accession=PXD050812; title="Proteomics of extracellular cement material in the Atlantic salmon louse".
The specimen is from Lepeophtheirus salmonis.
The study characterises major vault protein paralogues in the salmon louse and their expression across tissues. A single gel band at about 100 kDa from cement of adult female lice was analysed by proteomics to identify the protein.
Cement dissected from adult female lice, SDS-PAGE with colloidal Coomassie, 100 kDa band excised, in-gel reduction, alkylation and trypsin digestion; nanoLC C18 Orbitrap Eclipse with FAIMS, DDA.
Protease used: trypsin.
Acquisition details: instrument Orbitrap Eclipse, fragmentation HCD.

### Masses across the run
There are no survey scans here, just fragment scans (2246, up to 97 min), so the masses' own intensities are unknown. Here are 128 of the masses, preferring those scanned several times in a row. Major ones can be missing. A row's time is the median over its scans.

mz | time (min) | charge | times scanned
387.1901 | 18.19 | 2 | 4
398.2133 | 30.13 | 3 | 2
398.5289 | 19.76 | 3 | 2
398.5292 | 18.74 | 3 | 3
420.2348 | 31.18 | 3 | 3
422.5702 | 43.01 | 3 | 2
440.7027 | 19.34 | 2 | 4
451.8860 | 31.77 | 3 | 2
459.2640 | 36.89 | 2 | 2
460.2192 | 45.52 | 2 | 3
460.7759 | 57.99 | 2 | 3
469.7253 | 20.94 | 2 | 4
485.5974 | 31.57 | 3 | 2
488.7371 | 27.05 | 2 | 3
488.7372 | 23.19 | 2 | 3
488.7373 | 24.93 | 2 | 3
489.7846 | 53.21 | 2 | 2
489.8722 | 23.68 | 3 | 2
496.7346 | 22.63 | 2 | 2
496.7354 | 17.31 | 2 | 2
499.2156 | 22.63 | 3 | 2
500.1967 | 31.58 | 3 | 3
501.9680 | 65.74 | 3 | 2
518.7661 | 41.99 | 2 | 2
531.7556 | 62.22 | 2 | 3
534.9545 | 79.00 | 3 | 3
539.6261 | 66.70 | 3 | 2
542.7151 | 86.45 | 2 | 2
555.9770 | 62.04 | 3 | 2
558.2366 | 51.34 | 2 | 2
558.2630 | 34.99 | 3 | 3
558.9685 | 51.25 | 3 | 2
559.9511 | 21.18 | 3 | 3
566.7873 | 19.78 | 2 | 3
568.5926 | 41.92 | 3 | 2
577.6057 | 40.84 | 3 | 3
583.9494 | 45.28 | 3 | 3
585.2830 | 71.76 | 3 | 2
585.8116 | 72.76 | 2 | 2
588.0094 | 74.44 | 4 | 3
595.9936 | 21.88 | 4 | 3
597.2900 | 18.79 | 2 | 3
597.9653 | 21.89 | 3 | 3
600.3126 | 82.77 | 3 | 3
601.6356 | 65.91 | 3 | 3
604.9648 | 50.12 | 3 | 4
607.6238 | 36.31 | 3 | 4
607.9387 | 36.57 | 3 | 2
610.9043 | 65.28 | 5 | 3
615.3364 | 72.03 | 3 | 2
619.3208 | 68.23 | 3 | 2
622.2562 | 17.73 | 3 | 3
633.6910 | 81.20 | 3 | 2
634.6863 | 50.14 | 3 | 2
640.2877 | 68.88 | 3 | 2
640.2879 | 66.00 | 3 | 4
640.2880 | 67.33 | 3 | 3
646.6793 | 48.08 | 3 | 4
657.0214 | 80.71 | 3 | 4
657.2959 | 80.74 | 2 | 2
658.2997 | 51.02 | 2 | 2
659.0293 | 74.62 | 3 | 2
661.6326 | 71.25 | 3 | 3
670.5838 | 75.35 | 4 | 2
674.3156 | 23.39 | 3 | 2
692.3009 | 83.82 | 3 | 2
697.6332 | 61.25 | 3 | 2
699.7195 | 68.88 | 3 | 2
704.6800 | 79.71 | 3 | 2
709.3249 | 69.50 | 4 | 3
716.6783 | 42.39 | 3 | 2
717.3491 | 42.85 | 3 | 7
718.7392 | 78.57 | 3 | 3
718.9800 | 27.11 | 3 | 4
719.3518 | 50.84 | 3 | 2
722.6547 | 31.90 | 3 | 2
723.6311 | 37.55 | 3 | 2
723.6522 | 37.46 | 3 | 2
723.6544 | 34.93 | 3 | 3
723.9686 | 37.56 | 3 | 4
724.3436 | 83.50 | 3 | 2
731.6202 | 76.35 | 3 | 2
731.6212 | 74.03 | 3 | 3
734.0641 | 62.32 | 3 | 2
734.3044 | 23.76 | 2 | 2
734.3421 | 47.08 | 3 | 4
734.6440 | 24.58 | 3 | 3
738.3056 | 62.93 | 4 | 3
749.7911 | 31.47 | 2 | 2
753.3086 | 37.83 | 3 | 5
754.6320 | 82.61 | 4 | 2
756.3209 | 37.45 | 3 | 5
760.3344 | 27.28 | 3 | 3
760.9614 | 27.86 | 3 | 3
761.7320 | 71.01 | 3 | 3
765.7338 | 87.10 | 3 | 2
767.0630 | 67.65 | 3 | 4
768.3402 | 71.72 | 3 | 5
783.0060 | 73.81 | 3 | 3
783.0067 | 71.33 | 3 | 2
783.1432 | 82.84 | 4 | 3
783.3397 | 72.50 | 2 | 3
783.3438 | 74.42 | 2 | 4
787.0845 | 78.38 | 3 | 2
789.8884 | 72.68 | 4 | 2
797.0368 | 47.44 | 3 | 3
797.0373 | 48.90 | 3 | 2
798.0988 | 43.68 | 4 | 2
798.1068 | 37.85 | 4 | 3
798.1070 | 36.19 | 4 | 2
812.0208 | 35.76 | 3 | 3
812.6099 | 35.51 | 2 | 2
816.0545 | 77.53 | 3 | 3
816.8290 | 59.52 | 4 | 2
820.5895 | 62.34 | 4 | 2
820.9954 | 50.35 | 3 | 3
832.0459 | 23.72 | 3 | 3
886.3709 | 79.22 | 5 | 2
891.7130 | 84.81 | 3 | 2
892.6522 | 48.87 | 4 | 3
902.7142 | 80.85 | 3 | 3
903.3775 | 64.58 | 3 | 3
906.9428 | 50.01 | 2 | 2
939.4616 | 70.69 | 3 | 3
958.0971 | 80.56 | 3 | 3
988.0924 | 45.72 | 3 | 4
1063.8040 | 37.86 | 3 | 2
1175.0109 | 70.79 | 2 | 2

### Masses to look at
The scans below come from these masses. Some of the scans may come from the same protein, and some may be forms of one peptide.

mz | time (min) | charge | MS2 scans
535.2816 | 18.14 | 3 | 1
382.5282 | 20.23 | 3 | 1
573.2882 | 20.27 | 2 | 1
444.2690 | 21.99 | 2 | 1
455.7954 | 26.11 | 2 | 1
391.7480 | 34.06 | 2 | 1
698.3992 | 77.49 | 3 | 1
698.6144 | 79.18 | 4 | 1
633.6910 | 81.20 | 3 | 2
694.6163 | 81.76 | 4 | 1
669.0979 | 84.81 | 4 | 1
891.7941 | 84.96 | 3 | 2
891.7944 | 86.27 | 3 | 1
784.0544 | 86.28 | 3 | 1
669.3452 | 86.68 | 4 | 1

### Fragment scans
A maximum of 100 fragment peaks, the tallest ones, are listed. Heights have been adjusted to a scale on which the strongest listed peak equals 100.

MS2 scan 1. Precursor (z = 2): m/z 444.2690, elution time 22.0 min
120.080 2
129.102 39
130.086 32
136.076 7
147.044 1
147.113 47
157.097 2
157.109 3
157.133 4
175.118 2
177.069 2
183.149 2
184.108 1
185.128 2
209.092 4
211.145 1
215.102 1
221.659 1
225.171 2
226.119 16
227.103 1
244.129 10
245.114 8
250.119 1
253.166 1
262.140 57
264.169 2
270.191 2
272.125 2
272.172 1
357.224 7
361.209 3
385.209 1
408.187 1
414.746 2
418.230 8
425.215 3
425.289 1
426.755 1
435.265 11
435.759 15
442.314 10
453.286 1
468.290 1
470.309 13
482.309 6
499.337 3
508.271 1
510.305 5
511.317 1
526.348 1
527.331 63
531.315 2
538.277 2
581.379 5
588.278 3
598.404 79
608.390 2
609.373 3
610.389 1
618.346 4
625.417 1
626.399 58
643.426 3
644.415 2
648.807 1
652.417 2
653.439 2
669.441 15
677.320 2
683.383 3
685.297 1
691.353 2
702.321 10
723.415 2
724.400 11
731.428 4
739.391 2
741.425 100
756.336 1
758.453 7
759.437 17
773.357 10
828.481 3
Explained peaks:
147.113  y1 +K
262.140  y2 +D
361.209  y3 +V
418.230  y4 +G
531.315  y5 +I
618.346  y6 +S
731.428  y7 +L
270.191  b2 +RL
357.224  b3 +S
470.309  b4 +I
527.331  b5 +G
264.169  b5 2+
626.399  b6 +V
741.425  b7 +D
129.102  y1-H2O
130.086  y1-NH3
244.129  y2-H2O
245.114  y2-NH3
253.166  b2-NH3
453.286  b4-NH3
510.305  b5-NH3
608.390  b6-H2O
609.373  b6-NH3
723.415  b7-H2O
724.400  b7-NH3
442.314  a4
499.337  a5
598.404  a6
435.265  parent-H2O 2+
435.759  parent-NH3 2+
157.097  int(GV)
215.102  int(VD)
272.125  int(GVD)
385.209  int(IGVD)
What it could be: {"RLSIGVDK": "99%"}
Source protein: Alpha-mannosidase (A0A0K2U4U2)

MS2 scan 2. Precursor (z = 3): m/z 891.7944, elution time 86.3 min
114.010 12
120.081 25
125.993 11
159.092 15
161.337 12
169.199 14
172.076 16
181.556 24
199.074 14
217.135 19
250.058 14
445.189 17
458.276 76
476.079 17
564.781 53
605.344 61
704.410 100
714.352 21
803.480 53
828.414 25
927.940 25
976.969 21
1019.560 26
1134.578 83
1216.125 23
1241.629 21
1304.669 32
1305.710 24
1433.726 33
Explained peaks:
458.276  y4
605.344  y5 +F
704.410  y6 +V
803.480  y7 +V
1019.560  y9 +ES
1134.578  y10 +D
1304.669  y12 +GI
1433.726  y13 +E
976.969  b18-NH3 2+
1241.629  b23-NH3 2+
217.135  a2
120.081  immonium F
What it could be: {"FPANGLLHYNIEGIDESVVFPVSR": "90%"}
Source protein: Alpha-mannosidase (A0A0K2U4U2)

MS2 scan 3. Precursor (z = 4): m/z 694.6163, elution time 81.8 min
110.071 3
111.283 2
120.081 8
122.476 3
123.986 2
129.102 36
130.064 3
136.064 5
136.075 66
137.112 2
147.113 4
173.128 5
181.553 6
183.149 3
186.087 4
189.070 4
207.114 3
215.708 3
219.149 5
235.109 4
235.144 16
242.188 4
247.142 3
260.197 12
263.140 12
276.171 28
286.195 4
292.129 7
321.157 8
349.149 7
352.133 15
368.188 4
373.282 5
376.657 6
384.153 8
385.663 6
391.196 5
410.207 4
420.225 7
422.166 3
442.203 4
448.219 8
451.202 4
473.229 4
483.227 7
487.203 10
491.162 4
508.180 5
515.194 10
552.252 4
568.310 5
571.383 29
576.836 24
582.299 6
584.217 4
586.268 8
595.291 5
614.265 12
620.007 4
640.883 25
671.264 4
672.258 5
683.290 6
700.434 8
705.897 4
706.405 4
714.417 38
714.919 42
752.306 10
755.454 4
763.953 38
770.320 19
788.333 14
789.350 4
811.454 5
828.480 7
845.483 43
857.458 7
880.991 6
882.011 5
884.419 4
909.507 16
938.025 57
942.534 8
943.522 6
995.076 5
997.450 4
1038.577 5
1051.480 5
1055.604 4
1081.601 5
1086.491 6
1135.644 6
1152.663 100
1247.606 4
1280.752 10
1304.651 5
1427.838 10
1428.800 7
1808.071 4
Explained peaks:
147.113  y1 +K
260.197  y2 +L
373.282  y3 +I
571.383  y5 +PT
286.195  y5 2+
700.434  y6 +E
828.480  y7 +Q
942.534  y8 +N
1055.604  y9 +L
1152.663  y10 +P
576.836  y10 2+
1280.752  y11 +K
640.883  y11 2+
1427.838  y12 +F
714.417  y12 2+
763.953  y13 2+ +V
845.483  y14 2+ +Y
880.991  y15 2+ +A
909.507  y16 2+ +G
938.025  y17 2+ +G
1081.601  y20 2+ +SSI
189.070  b2 +MG
352.133  b3 +Y
515.194  b4 +Y
614.265  b5 +V
788.333  b7 +SS
1086.491  b11
129.102  y1-H2O
242.188  y2-H2O
811.454  y7-NH3
1038.577  y9-NH3
1135.644  y10-NH3
705.897  y12-NH3 2+
683.290  b6-H2O
770.320  b7-H2O
997.450  b10-H2O
487.203  a4
586.268  a5
186.087  int(GGA)
207.114  int(AY-CO)
219.149  int(VF-CO)
235.109  int(AY)
235.144  int(YV-CO)
247.142  int(VF)
263.140  int(YV)
276.171  int(FK)
292.129  int(GAY)
349.149  int(GGAY)
384.153  int(GYY)
391.196  int(GAYV)
410.207  int(YVF)
483.227  int(GYYV)
120.081  immonium F
136.075  immonium Y
706.405  y12-NH3 2+ isotope
714.919  y12 2+ isotope
What it could be: {"MGYYVSSIGGAYVFKPLNQEPTILK": "99%"}
Source protein: Alpha-mannosidase (A0A0K2U4U2)

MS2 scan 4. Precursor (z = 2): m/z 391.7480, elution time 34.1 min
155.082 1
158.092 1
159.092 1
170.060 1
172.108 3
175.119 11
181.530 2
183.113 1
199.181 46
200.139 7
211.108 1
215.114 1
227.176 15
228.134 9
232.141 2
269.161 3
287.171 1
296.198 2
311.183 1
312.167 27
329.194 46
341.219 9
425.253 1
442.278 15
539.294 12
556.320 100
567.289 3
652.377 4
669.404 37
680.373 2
Explained peaks:
175.119  y1 +R
232.141  y2 +G
329.194  y3 +P
442.278  y4 +I
556.320  y5 +N
669.404  y6 +L
227.176  b2 +IL
341.219  b3 +N
158.092  y1-NH3
215.114  y2-NH3
311.183  y3-H2O
312.167  y3-NH3
425.253  y4-NH3
539.294  y5-NH3
652.377  y6-NH3
199.181  a2
155.082  int(PG)
200.139  int(LN-CO)
228.134  int(LN)
What it could be: {"ILNIPGR": "99%"}
Source protein: Alpha-mannosidase (A0A0K2U4U2)

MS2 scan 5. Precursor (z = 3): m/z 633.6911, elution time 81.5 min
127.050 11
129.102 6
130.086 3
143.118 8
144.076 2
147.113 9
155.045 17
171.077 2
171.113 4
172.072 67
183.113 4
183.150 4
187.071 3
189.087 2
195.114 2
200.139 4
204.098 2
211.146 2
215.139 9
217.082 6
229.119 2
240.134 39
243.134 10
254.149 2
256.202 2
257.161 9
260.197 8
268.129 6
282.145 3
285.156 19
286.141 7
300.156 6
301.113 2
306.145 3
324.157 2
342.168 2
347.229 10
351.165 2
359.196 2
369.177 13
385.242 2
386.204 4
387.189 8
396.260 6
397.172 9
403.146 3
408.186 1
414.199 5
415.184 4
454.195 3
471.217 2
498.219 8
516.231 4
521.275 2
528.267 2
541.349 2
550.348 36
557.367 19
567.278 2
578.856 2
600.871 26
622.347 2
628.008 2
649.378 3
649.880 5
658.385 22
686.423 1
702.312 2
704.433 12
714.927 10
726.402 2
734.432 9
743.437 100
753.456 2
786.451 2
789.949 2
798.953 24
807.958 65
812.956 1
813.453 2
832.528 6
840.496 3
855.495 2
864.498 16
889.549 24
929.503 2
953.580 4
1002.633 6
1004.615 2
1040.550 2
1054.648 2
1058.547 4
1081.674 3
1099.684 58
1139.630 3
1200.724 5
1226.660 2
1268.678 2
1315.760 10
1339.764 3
Explained peaks:
147.113  y1 +K
260.197  y2 +I
347.229  y3 +S
557.367  y5 +PL
704.433  y6 +F
832.528  y7 +K
889.549  y8 +G
1002.633  y9 +L
1099.684  y10 +P
550.348  y10 2+
1200.724  y11 +T
600.871  y11 2+
1315.760  y12 +D
658.385  y12 2+
714.927  y13 2+ +I
743.437  y14 2+ +G
807.958  y15 2+ +E
864.498  y16 2+ +I
172.072  b2 +GN
285.156  b3 +I
414.199  b4 +E
471.217  b5 +G
129.102  y1-H2O
130.086  y1-NH3
686.423  y6-H2O
1081.674  y10-H2O
649.378  y12-H2O 2+
734.432  y14-H2O 2+
798.953  y15-H2O 2+
855.495  y16-H2O 2+
155.045  b2-NH3
268.129  b3-NH3
397.172  b4-NH3
454.195  b5-NH3
567.278  b6-NH3
144.076  a2
257.161  a3
386.204  a4
143.118  int(GI-CO)
171.113  int(GI)
183.150  int(PL-CO)
187.071  int(EG)
189.087  int(DT-CO)
211.146  int(PL)
215.139  int(IE-CO)
217.082  int(DT)
229.119  int(ID)
243.134  int(IE)
282.145  int(IEG-H2O)
286.141  int(GID)
300.156  int(IEG)
387.189  int(GIDT)
396.260  int(PLGK)
415.184  int(EGID)
649.880  y12-H2O 2+ isotope
What it could be: {"GNIEGIDTPLGKFPLSIK": "99%"}
Source protein: Alpha-mannosidase (A0A0K2U4U2)

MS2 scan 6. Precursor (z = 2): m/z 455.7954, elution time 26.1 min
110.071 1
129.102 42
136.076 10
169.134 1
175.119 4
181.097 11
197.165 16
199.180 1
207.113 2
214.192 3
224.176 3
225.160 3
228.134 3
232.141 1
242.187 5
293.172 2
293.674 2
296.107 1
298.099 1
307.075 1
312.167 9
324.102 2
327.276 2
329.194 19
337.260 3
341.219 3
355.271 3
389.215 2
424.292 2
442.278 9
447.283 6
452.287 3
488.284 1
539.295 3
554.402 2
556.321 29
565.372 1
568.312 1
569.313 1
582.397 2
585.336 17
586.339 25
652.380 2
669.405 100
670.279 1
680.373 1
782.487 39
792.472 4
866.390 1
Compared with scan 4, this peptide measures about 128.09 Da heavier. The peaks in common include scan 4's y1, y2, y3, y4, y5 and y6. Moved by the same mass: scan 4's b2 to 355.271 (b3 here).
Explained peaks:
175.119  y1 +R
232.141  y2 +G
329.194  y3 +P
442.278  y4 +I
556.321  y5 +N
669.405  y6 +L
782.487  y7 +I
242.187  b2 +KI
355.271  b3 +L
582.397  b5 +NI
312.167  y3-NH3
539.295  y5-NH3
652.380  y6-NH3
224.176  b2-H2O
225.160  b2-NH3
337.260  b3-H2O
452.287  b4-NH3
565.372  b5-NH3
214.192  a2
327.276  a3
554.402  a5
447.283  parent-NH3 2+
228.134  int(LN)
341.219  int(ILN)
What it could be: {"KILNIPGR": "99%"}
Source protein: Alpha-mannosidase (A0A0K2U4U2)

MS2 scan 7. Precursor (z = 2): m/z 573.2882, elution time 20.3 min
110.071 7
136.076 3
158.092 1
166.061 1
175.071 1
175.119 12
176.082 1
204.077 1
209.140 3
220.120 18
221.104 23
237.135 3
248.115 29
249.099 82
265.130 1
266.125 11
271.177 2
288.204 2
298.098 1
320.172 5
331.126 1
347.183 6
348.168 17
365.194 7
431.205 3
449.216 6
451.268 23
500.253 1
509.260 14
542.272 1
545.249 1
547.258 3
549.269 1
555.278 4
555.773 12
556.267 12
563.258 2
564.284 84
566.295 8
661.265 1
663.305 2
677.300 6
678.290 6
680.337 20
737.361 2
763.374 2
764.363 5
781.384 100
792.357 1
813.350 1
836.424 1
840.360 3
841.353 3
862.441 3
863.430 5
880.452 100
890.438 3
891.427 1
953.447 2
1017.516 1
Explained peaks:
175.119  y1 +R
288.204  y2 +L
451.268  y3 +Y
566.295  y4 +D
680.337  y5 +N
781.384  y6 +T
880.452  y7 +V
1017.516  y8 +H
509.260  y8 2+
266.125  b2 +QH
365.194  b3 +V
158.092  y1-NH3
271.177  y2-NH3
549.269  y4-NH3
663.305  y5-NH3
763.374  y6-H2O
764.363  y6-NH3
862.441  y7-H2O
863.430  y7-NH3
500.253  y8-H2O 2+
248.115  b2-H2O
249.099  b2-NH3
347.183  b3-H2O
348.168  b3-NH3
449.216  b4-NH3
563.258  b5-NH3
677.300  b6-H2O
678.290  b6-NH3
840.360  b7-H2O
841.353  b7-NH3
953.447  b8-H2O
564.284  parent-H2O 2+
209.140  int(HV-CO)
237.135  int(HV)
331.126  int(TND)
110.071  immonium H
136.076  immonium Y
What it could be: {"QHVTNDYLR": "99%"}
Source protein: Alpha-mannosidase (A0A0K2U4U2)

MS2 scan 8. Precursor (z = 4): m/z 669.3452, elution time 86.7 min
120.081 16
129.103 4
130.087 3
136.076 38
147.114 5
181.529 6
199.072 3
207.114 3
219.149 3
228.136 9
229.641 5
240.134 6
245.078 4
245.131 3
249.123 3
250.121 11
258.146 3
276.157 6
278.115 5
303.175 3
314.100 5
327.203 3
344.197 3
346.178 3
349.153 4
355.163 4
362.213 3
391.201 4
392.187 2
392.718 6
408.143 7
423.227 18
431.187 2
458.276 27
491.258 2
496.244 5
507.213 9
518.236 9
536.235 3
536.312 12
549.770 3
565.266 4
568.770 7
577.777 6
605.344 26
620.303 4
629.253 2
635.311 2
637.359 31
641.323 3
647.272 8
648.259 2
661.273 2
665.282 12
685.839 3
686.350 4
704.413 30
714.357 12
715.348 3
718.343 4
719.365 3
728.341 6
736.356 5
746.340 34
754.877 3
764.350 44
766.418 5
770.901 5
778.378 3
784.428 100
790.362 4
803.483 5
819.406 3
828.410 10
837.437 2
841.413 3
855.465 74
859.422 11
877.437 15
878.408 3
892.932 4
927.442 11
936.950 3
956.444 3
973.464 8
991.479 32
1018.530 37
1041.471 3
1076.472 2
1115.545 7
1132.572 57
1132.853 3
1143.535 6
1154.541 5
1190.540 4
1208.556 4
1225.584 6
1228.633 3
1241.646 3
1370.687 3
Relative to scan 2, the neutral mass is about 0.99 Da heavier. Recurring here: scan 2's y4, y5, y6 and y7.
Explained peaks:
458.276  y4
229.641  y4 2+
605.344  y5 +F
303.175  y5 2+
704.413  y6 +V
803.483  y7 +V
245.131  b2 +FP
1241.646  b11
1370.687  b12 +E
685.839  b12 2+
714.357  b13 2+ +G
770.901  b14 2+ +I
828.410  b15 2+ +D
892.932  b16 2+ +E
344.197  y3-NH3
819.406  b15-H2O 2+
927.442  b17-H2O 2+
391.201  int(YNI)
120.081  immonium F
136.076  immonium Y
What it could be: {"FPAN(+0.98)GLLHYNIEGIDESVVFPVSR": "85%", "FPANGLLHYN(+0.98)IEGIDESVVFPVSR": "10%"}
Source protein: Alpha-mannosidase (A0A0K2U4U2)

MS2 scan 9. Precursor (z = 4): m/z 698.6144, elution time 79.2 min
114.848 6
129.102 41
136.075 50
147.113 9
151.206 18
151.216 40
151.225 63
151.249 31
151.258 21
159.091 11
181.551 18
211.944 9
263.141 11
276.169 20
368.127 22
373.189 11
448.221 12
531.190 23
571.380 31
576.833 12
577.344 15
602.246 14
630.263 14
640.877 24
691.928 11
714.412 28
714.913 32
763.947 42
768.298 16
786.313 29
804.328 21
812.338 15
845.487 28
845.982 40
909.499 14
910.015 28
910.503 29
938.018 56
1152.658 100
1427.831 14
Compared with scan 3, this peptide measures about 15.99 Da heavier. The peaks in common include scan 3's y10 2+, y11 2+, y12, y12 2+, y13 2+, y14 2+, y16 2+ and y17 2+. Shifted by that mass: that scan's b3 to 368.127, b4 to 531.190, b5 to 630.263, b7 to 804.328.
Explained peaks:
147.113  y1 +K
571.380  y5
1152.658  y10
576.833  y10 2+
640.877  y11 2+ +K
1427.831  y12 +F
714.412  y12 2+
763.947  y13 2+ +V
845.487  y14 2+ +Y
909.499  y16 2+ +GA
938.018  y17 2+ +G
368.127  b3 +M(+15.99)GY
531.190  b4 +Y
630.263  b5 +V
804.328  b7 +SS
129.102  y1-H2O
786.313  b7-H2O
263.141  int(YV)
276.169  int(FK)
136.075  immonium Y
714.913  y12 2+ isotope
845.982  y14 2+ isotope
What it could be: {"M(+15.99)GYYVSSIGGAYVFKPLNQEPTILK": "99%"}
Source protein: Alpha-mannosidase (A0A0K2U4U2)

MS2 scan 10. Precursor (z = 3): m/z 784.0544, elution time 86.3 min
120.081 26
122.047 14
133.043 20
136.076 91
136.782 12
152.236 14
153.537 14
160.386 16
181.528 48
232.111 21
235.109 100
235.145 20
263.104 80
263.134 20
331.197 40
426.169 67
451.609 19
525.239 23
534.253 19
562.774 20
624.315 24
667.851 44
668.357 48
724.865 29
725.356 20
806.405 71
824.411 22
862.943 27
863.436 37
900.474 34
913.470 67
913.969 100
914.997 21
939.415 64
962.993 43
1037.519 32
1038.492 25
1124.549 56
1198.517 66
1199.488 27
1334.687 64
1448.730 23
Explained peaks:
624.315  y5
900.474  y7 +YI
1037.519  y8 +H
1124.549  y9 +S
562.774  y9 2+
1334.687  y11 +PL
667.851  y11 2+
1448.730  y12 +N
724.865  y12 2+
806.405  y13 2+ +Y
862.943  y14 2+ +I
913.470  y15 2+ +T
962.993  y16 2+ +V
263.104  b2 +DF
426.169  b3 +Y
525.239  b4 +V
235.109  a2
120.081  immonium F
136.076  immonium Y
668.357  y11 2+ isotope
913.969  y15 2+ isotope
What it could be: {"DFYVTIYNPLSHYINYTAR": "99%"}
Source protein: Alpha-mannosidase (A0A0K2U4U2)

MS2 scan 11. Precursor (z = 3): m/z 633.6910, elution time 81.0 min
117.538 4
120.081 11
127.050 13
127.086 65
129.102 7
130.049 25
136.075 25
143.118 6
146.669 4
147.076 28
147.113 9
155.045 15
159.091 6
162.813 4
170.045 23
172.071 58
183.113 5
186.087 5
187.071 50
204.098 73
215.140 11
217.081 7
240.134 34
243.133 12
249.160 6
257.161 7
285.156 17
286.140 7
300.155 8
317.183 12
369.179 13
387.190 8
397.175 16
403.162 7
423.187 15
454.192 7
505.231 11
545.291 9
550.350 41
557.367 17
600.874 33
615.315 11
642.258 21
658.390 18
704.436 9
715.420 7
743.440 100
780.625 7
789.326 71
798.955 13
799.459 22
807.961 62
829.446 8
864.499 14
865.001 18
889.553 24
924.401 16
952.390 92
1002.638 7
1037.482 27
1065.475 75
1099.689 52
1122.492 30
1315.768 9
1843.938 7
Same precursor as scan 5. Shared peaks include scan 5's y10, y10 2+, y11 2+, y12, y12 2+, y14 2+, y15 2+ and y16 2+.
Explained peaks:
147.113  y1 +K
557.367  y5
704.436  y6 +F
889.553  y8 +GK
1002.638  y9 +L
1099.689  y10 +P
550.350  y10 2+
600.874  y11 2+ +T
1315.768  y12 +D
658.390  y12 2+
743.440  y14 2+ +GI
807.961  y15 2+ +E
864.499  y16 2+ +I
172.071  b2 +GN
285.156  b3 +I
129.102  y1-H2O
798.955  y15-H2O 2+
155.045  b2-NH3
397.175  b4-NH3
454.192  b5-NH3
257.161  a3
286.140  int(GID)
300.155  int(IEG)
387.190  int(GIDT)
120.081  immonium F
799.459  y15-H2O 2+ isotope
865.001  y16 2+ isotope
What it could be: {"GNIEGIDTPLGKFPLSIK": "99%"}
Source protein: Alpha-mannosidase (A0A0K2U4U2)

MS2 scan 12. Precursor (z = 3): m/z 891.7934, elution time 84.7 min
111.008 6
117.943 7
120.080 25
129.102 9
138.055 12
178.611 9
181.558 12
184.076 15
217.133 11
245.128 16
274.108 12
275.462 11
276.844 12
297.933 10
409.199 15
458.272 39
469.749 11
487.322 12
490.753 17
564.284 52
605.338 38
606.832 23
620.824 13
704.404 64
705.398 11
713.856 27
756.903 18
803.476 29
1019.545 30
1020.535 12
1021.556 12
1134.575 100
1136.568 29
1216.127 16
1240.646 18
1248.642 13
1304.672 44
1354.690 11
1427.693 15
Same precursor as scan 2, but 2 min earlier. Shared peaks include scan 2's y4, y5, y6, y7, y9, y10 and y12.
Explained peaks:
458.272  y4
605.338  y5 +F
704.404  y6 +V
803.476  y7 +V
1019.545  y9 +ES
1134.575  y10 +D
1304.672  y12 +GI
245.128  b2 +FP
564.284  b10 2+
1240.646  b11 +I
620.824  b11 2+
713.856  b13 2+ +EG
217.133  a2
120.080  immonium F
What it could be: {"FPANGLLHYNIEGIDESVVFPVSR": "90%"}
Source protein: Alpha-mannosidase (A0A0K2U4U2)

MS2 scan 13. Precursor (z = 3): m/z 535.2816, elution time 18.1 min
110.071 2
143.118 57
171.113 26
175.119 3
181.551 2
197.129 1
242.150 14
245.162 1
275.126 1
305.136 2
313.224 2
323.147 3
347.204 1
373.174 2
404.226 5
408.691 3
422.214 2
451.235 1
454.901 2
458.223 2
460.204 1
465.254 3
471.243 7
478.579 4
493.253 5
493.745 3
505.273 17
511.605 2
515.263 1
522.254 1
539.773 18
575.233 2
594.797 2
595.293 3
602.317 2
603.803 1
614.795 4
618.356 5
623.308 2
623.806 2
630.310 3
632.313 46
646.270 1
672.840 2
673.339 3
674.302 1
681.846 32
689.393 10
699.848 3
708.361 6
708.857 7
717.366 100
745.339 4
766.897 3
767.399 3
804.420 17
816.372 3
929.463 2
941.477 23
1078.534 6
Explained peaks:
175.119  y1 +R
347.204  y3 +TA
404.226  y4 +G
505.273  y5 +T
618.356  y6 +I
689.393  y7 +A
804.420  y8 +D
941.477  y9 +H
471.243  y9 2+
1078.534  y10 +H
539.773  y10 2+
603.803  y11 2+ +Q
632.313  y12 2+ +G
681.846  y13 2+ +V
454.901  y13 3+
717.366  y14 2+ +A
478.579  y14 3+
766.897  y15 2+ +V
511.605  y15 3+
171.113  b2 +AV
242.150  b3 +A
458.223  b9 2+
493.745  b10 2+ +A
594.797  y11-H2O 2+
595.293  y11-NH3 2+
623.308  y12-H2O 2+
623.806  y12-NH3 2+
672.840  y13-H2O 2+
673.339  y13-NH3 2+
708.361  y14-H2O 2+
708.857  y14-NH3 2+
143.118  a2
275.126  int(HH)
323.147  int(GQH)
422.214  int(VGQH)
460.204  int(GQHH)
110.071  immonium H
767.399  y15 2+ isotope
What it could be: {"AVAVGQHHDAITGTAR": "99%"}
Source protein: Alpha-mannosidase (A0A0K2U4U2)

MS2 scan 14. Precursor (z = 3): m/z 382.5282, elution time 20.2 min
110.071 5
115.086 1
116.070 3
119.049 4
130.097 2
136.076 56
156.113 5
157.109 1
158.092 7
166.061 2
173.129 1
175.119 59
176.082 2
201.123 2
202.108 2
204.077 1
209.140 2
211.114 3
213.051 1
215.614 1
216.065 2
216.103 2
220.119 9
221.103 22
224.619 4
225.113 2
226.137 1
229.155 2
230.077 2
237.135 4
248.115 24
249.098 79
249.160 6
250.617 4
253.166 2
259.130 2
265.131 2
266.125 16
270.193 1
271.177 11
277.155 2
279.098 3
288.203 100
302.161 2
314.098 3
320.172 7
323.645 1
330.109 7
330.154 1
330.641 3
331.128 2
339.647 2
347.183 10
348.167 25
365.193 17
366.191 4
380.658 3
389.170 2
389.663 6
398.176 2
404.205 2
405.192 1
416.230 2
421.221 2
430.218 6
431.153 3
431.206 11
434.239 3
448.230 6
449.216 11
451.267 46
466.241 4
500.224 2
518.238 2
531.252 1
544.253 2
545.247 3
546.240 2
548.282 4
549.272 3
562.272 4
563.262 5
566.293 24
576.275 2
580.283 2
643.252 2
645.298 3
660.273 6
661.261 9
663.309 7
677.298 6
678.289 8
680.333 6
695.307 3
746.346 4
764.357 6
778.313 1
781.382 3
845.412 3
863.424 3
Same neutral mass as scan 7, in a different charge state and at about the same time. Shared peaks include scan 7's b2, b3, y1, y2, y3, y4, y5 and y6.
Explained peaks:
175.119  y1 +R
288.203  y2 +L
451.267  y3 +Y
226.137  y3 2+
566.293  y4 +D
680.333  y5 +N
781.382  y6 +T
266.125  b2 +QH
365.193  b3 +V
466.241  b4 +T
580.283  b5 +N
695.307  b6 +D
157.109  y1-H2O
158.092  y1-NH3
270.193  y2-H2O
271.177  y2-NH3
434.239  y3-NH3
548.282  y4-H2O
549.272  y4-NH3
663.309  y5-NH3
764.357  y6-NH3
863.424  y7-NH3
248.115  b2-H2O
249.098  b2-NH3
347.183  b3-H2O
348.167  b3-NH3
448.230  b4-H2O
449.216  b4-NH3
224.619  b4-H2O 2+
225.113  b4-NH3 2+
562.272  b5-H2O
563.262  b5-NH3
677.298  b6-H2O
678.289  b6-NH3
339.647  b6-NH3 2+
173.129  int(VT-CO)
201.123  int(VT)
209.140  int(HV-CO)
230.077  int(ND)
237.135  int(HV)
249.160  int(YL-CO)
277.155  int(YL)
279.098  int(DY)
110.071  immonium H
136.076  immonium Y
What it could be: {"QHVTNDYLR": "99%"}
Source protein: Alpha-mannosidase (A0A0K2U4U2)

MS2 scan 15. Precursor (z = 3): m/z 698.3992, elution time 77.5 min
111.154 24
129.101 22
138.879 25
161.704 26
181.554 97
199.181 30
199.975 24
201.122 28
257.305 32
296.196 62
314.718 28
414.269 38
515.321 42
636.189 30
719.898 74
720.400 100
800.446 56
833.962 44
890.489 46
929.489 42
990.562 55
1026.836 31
Explained peaks:
414.269  y4
515.321  y5 +T
800.446  y8 +GID
929.489  y9 +E
719.898  y14 2+
833.962  y16 2+ +LD
890.489  y17 2+ +I
990.562  y19 2+ +SL
201.122  b2 +IS
129.101  y1-H2O
296.196  b3-H2O
720.400  y14 2+ isotope
What it could be: {"ISLILDPKGNIEGIDTPLGK": "90%"}
Source protein: Alpha-mannosidase (A0A0K2U4U2)

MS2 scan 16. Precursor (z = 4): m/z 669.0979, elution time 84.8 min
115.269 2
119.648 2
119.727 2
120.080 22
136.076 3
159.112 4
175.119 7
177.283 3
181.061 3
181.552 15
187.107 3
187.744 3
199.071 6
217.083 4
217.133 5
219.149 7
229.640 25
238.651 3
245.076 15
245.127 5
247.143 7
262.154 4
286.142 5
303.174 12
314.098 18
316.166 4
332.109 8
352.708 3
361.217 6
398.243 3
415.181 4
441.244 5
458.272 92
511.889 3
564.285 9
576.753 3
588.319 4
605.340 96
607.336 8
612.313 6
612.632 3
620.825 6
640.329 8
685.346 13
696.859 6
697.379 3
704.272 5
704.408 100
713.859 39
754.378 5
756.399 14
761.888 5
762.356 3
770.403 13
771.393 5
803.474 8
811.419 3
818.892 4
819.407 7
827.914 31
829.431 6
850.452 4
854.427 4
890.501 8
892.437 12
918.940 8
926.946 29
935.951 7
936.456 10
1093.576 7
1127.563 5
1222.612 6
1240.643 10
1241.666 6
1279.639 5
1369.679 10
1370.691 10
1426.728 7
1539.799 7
Same neutral mass as scan 2, at another charge. The peaks in common include scan 2's y4, y5, y6 and y7.
Explained peaks:
175.119  y1 +R
262.154  y2 +S
361.217  y3 +V
458.272  y4 +P
229.640  y4 2+
605.340  y5 +F
303.174  y5 2+
704.408  y6 +V
352.708  y6 2+
803.474  y7 +V
890.501  y8 +S
245.127  b2 +FP
316.166  b3 +A
850.452  b8
1127.563  b10 +YN
564.285  b10 2+
1240.643  b11 +I
620.825  b11 2+
1369.679  b12 +E
685.346  b12 2+
1426.728  b13 +G
713.859  b13 2+
1539.799  b14 +I
770.403  b14 2+
827.914  b15 2+ +D
892.437  b16 2+ +E
935.951  b17 2+ +S
441.244  y4-NH3
588.319  y5-NH3
612.313  b11-NH3 2+
761.888  b14-NH3 2+
819.407  b15-NH3 2+
926.946  b17-H2O 2+
217.133  a2
159.112  int(SV-CO)
187.107  int(SV)
199.071  int(ES-H2O)
217.083  int(ES)
219.149  int(VF-CO)
245.076  int(DE)
247.143  int(VF)
286.142  int(GID)
314.098  int(DES-H2O)
332.109  int(DES)
398.243  int(NGLL)
415.181  int(EGID)
120.080  immonium F
136.076  immonium Y
936.456  b17 2+ isotope
1370.691  b12 isotope
What it could be: {"FPANGLLHYNIEGIDESVVFPVSR": "99%"}
Source protein: Alpha-mannosidase (A0A0K2U4U2)

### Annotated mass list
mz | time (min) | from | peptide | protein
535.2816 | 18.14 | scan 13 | AVAVGQHHDAITGTAR | Alpha-mannosidase (A0A0K2U4U2)
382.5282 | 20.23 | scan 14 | QHVTNDYLR | Alpha-mannosidase (A0A0K2U4U2)
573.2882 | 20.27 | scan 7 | QHVTNDYLR | Alpha-mannosidase (A0A0K2U4U2)
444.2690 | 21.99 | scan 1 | RLSIGVDK | Alpha-mannosidase (A0A0K2U4U2)
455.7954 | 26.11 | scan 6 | KILNIPGR | Alpha-mannosidase (A0A0K2U4U2)
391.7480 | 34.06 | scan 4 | ILNIPGR | Alpha-mannosidase (A0A0K2U4U2)
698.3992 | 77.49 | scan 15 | ISLILDPKGNIEGIDTPLGK | Alpha-mannosidase (A0A0K2U4U2)
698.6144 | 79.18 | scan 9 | M(+15.99)GYYVSSIGGAYVFKPLNQEPTILK | Alpha-mannosidase (A0A0K2U4U2)
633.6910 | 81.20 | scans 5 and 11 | GNIEGIDTPLGKFPLSIK | Alpha-mannosidase (A0A0K2U4U2)
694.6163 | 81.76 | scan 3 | MGYYVSSIGGAYVFKPLNQEPTILK | Alpha-mannosidase (A0A0K2U4U2)
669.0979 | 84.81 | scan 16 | FPANGLLHYNIEGIDESVVFPVSR | Alpha-mannosidase (A0A0K2U4U2)
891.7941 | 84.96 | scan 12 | FPANGLLHYNIEGIDESVVFPVSR | Alpha-mannosidase (A0A0K2U4U2)
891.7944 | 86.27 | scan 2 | FPANGLLHYNIEGIDESVVFPVSR | Alpha-mannosidase (A0A0K2U4U2)
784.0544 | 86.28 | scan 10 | DFYVTIYNPLSHYINYTAR | Alpha-mannosidase (A0A0K2U4U2)
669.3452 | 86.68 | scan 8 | FPAN(+0.98)GLLHYNIEGIDESVVFPVSR (site uncertain) | Alpha-mannosidase (A0A0K2U4U2)

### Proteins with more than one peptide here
- Scans 1, 2, 3, 4, 5, 6, 7, 8, 9, 10, 11, 12, 13, 14, 15 and 16: 10 peptides of Alpha-mannosidase (A0A0K2U4U2). These scans cover residues 396-428, 468-518 and 572-622 of its 927 residues.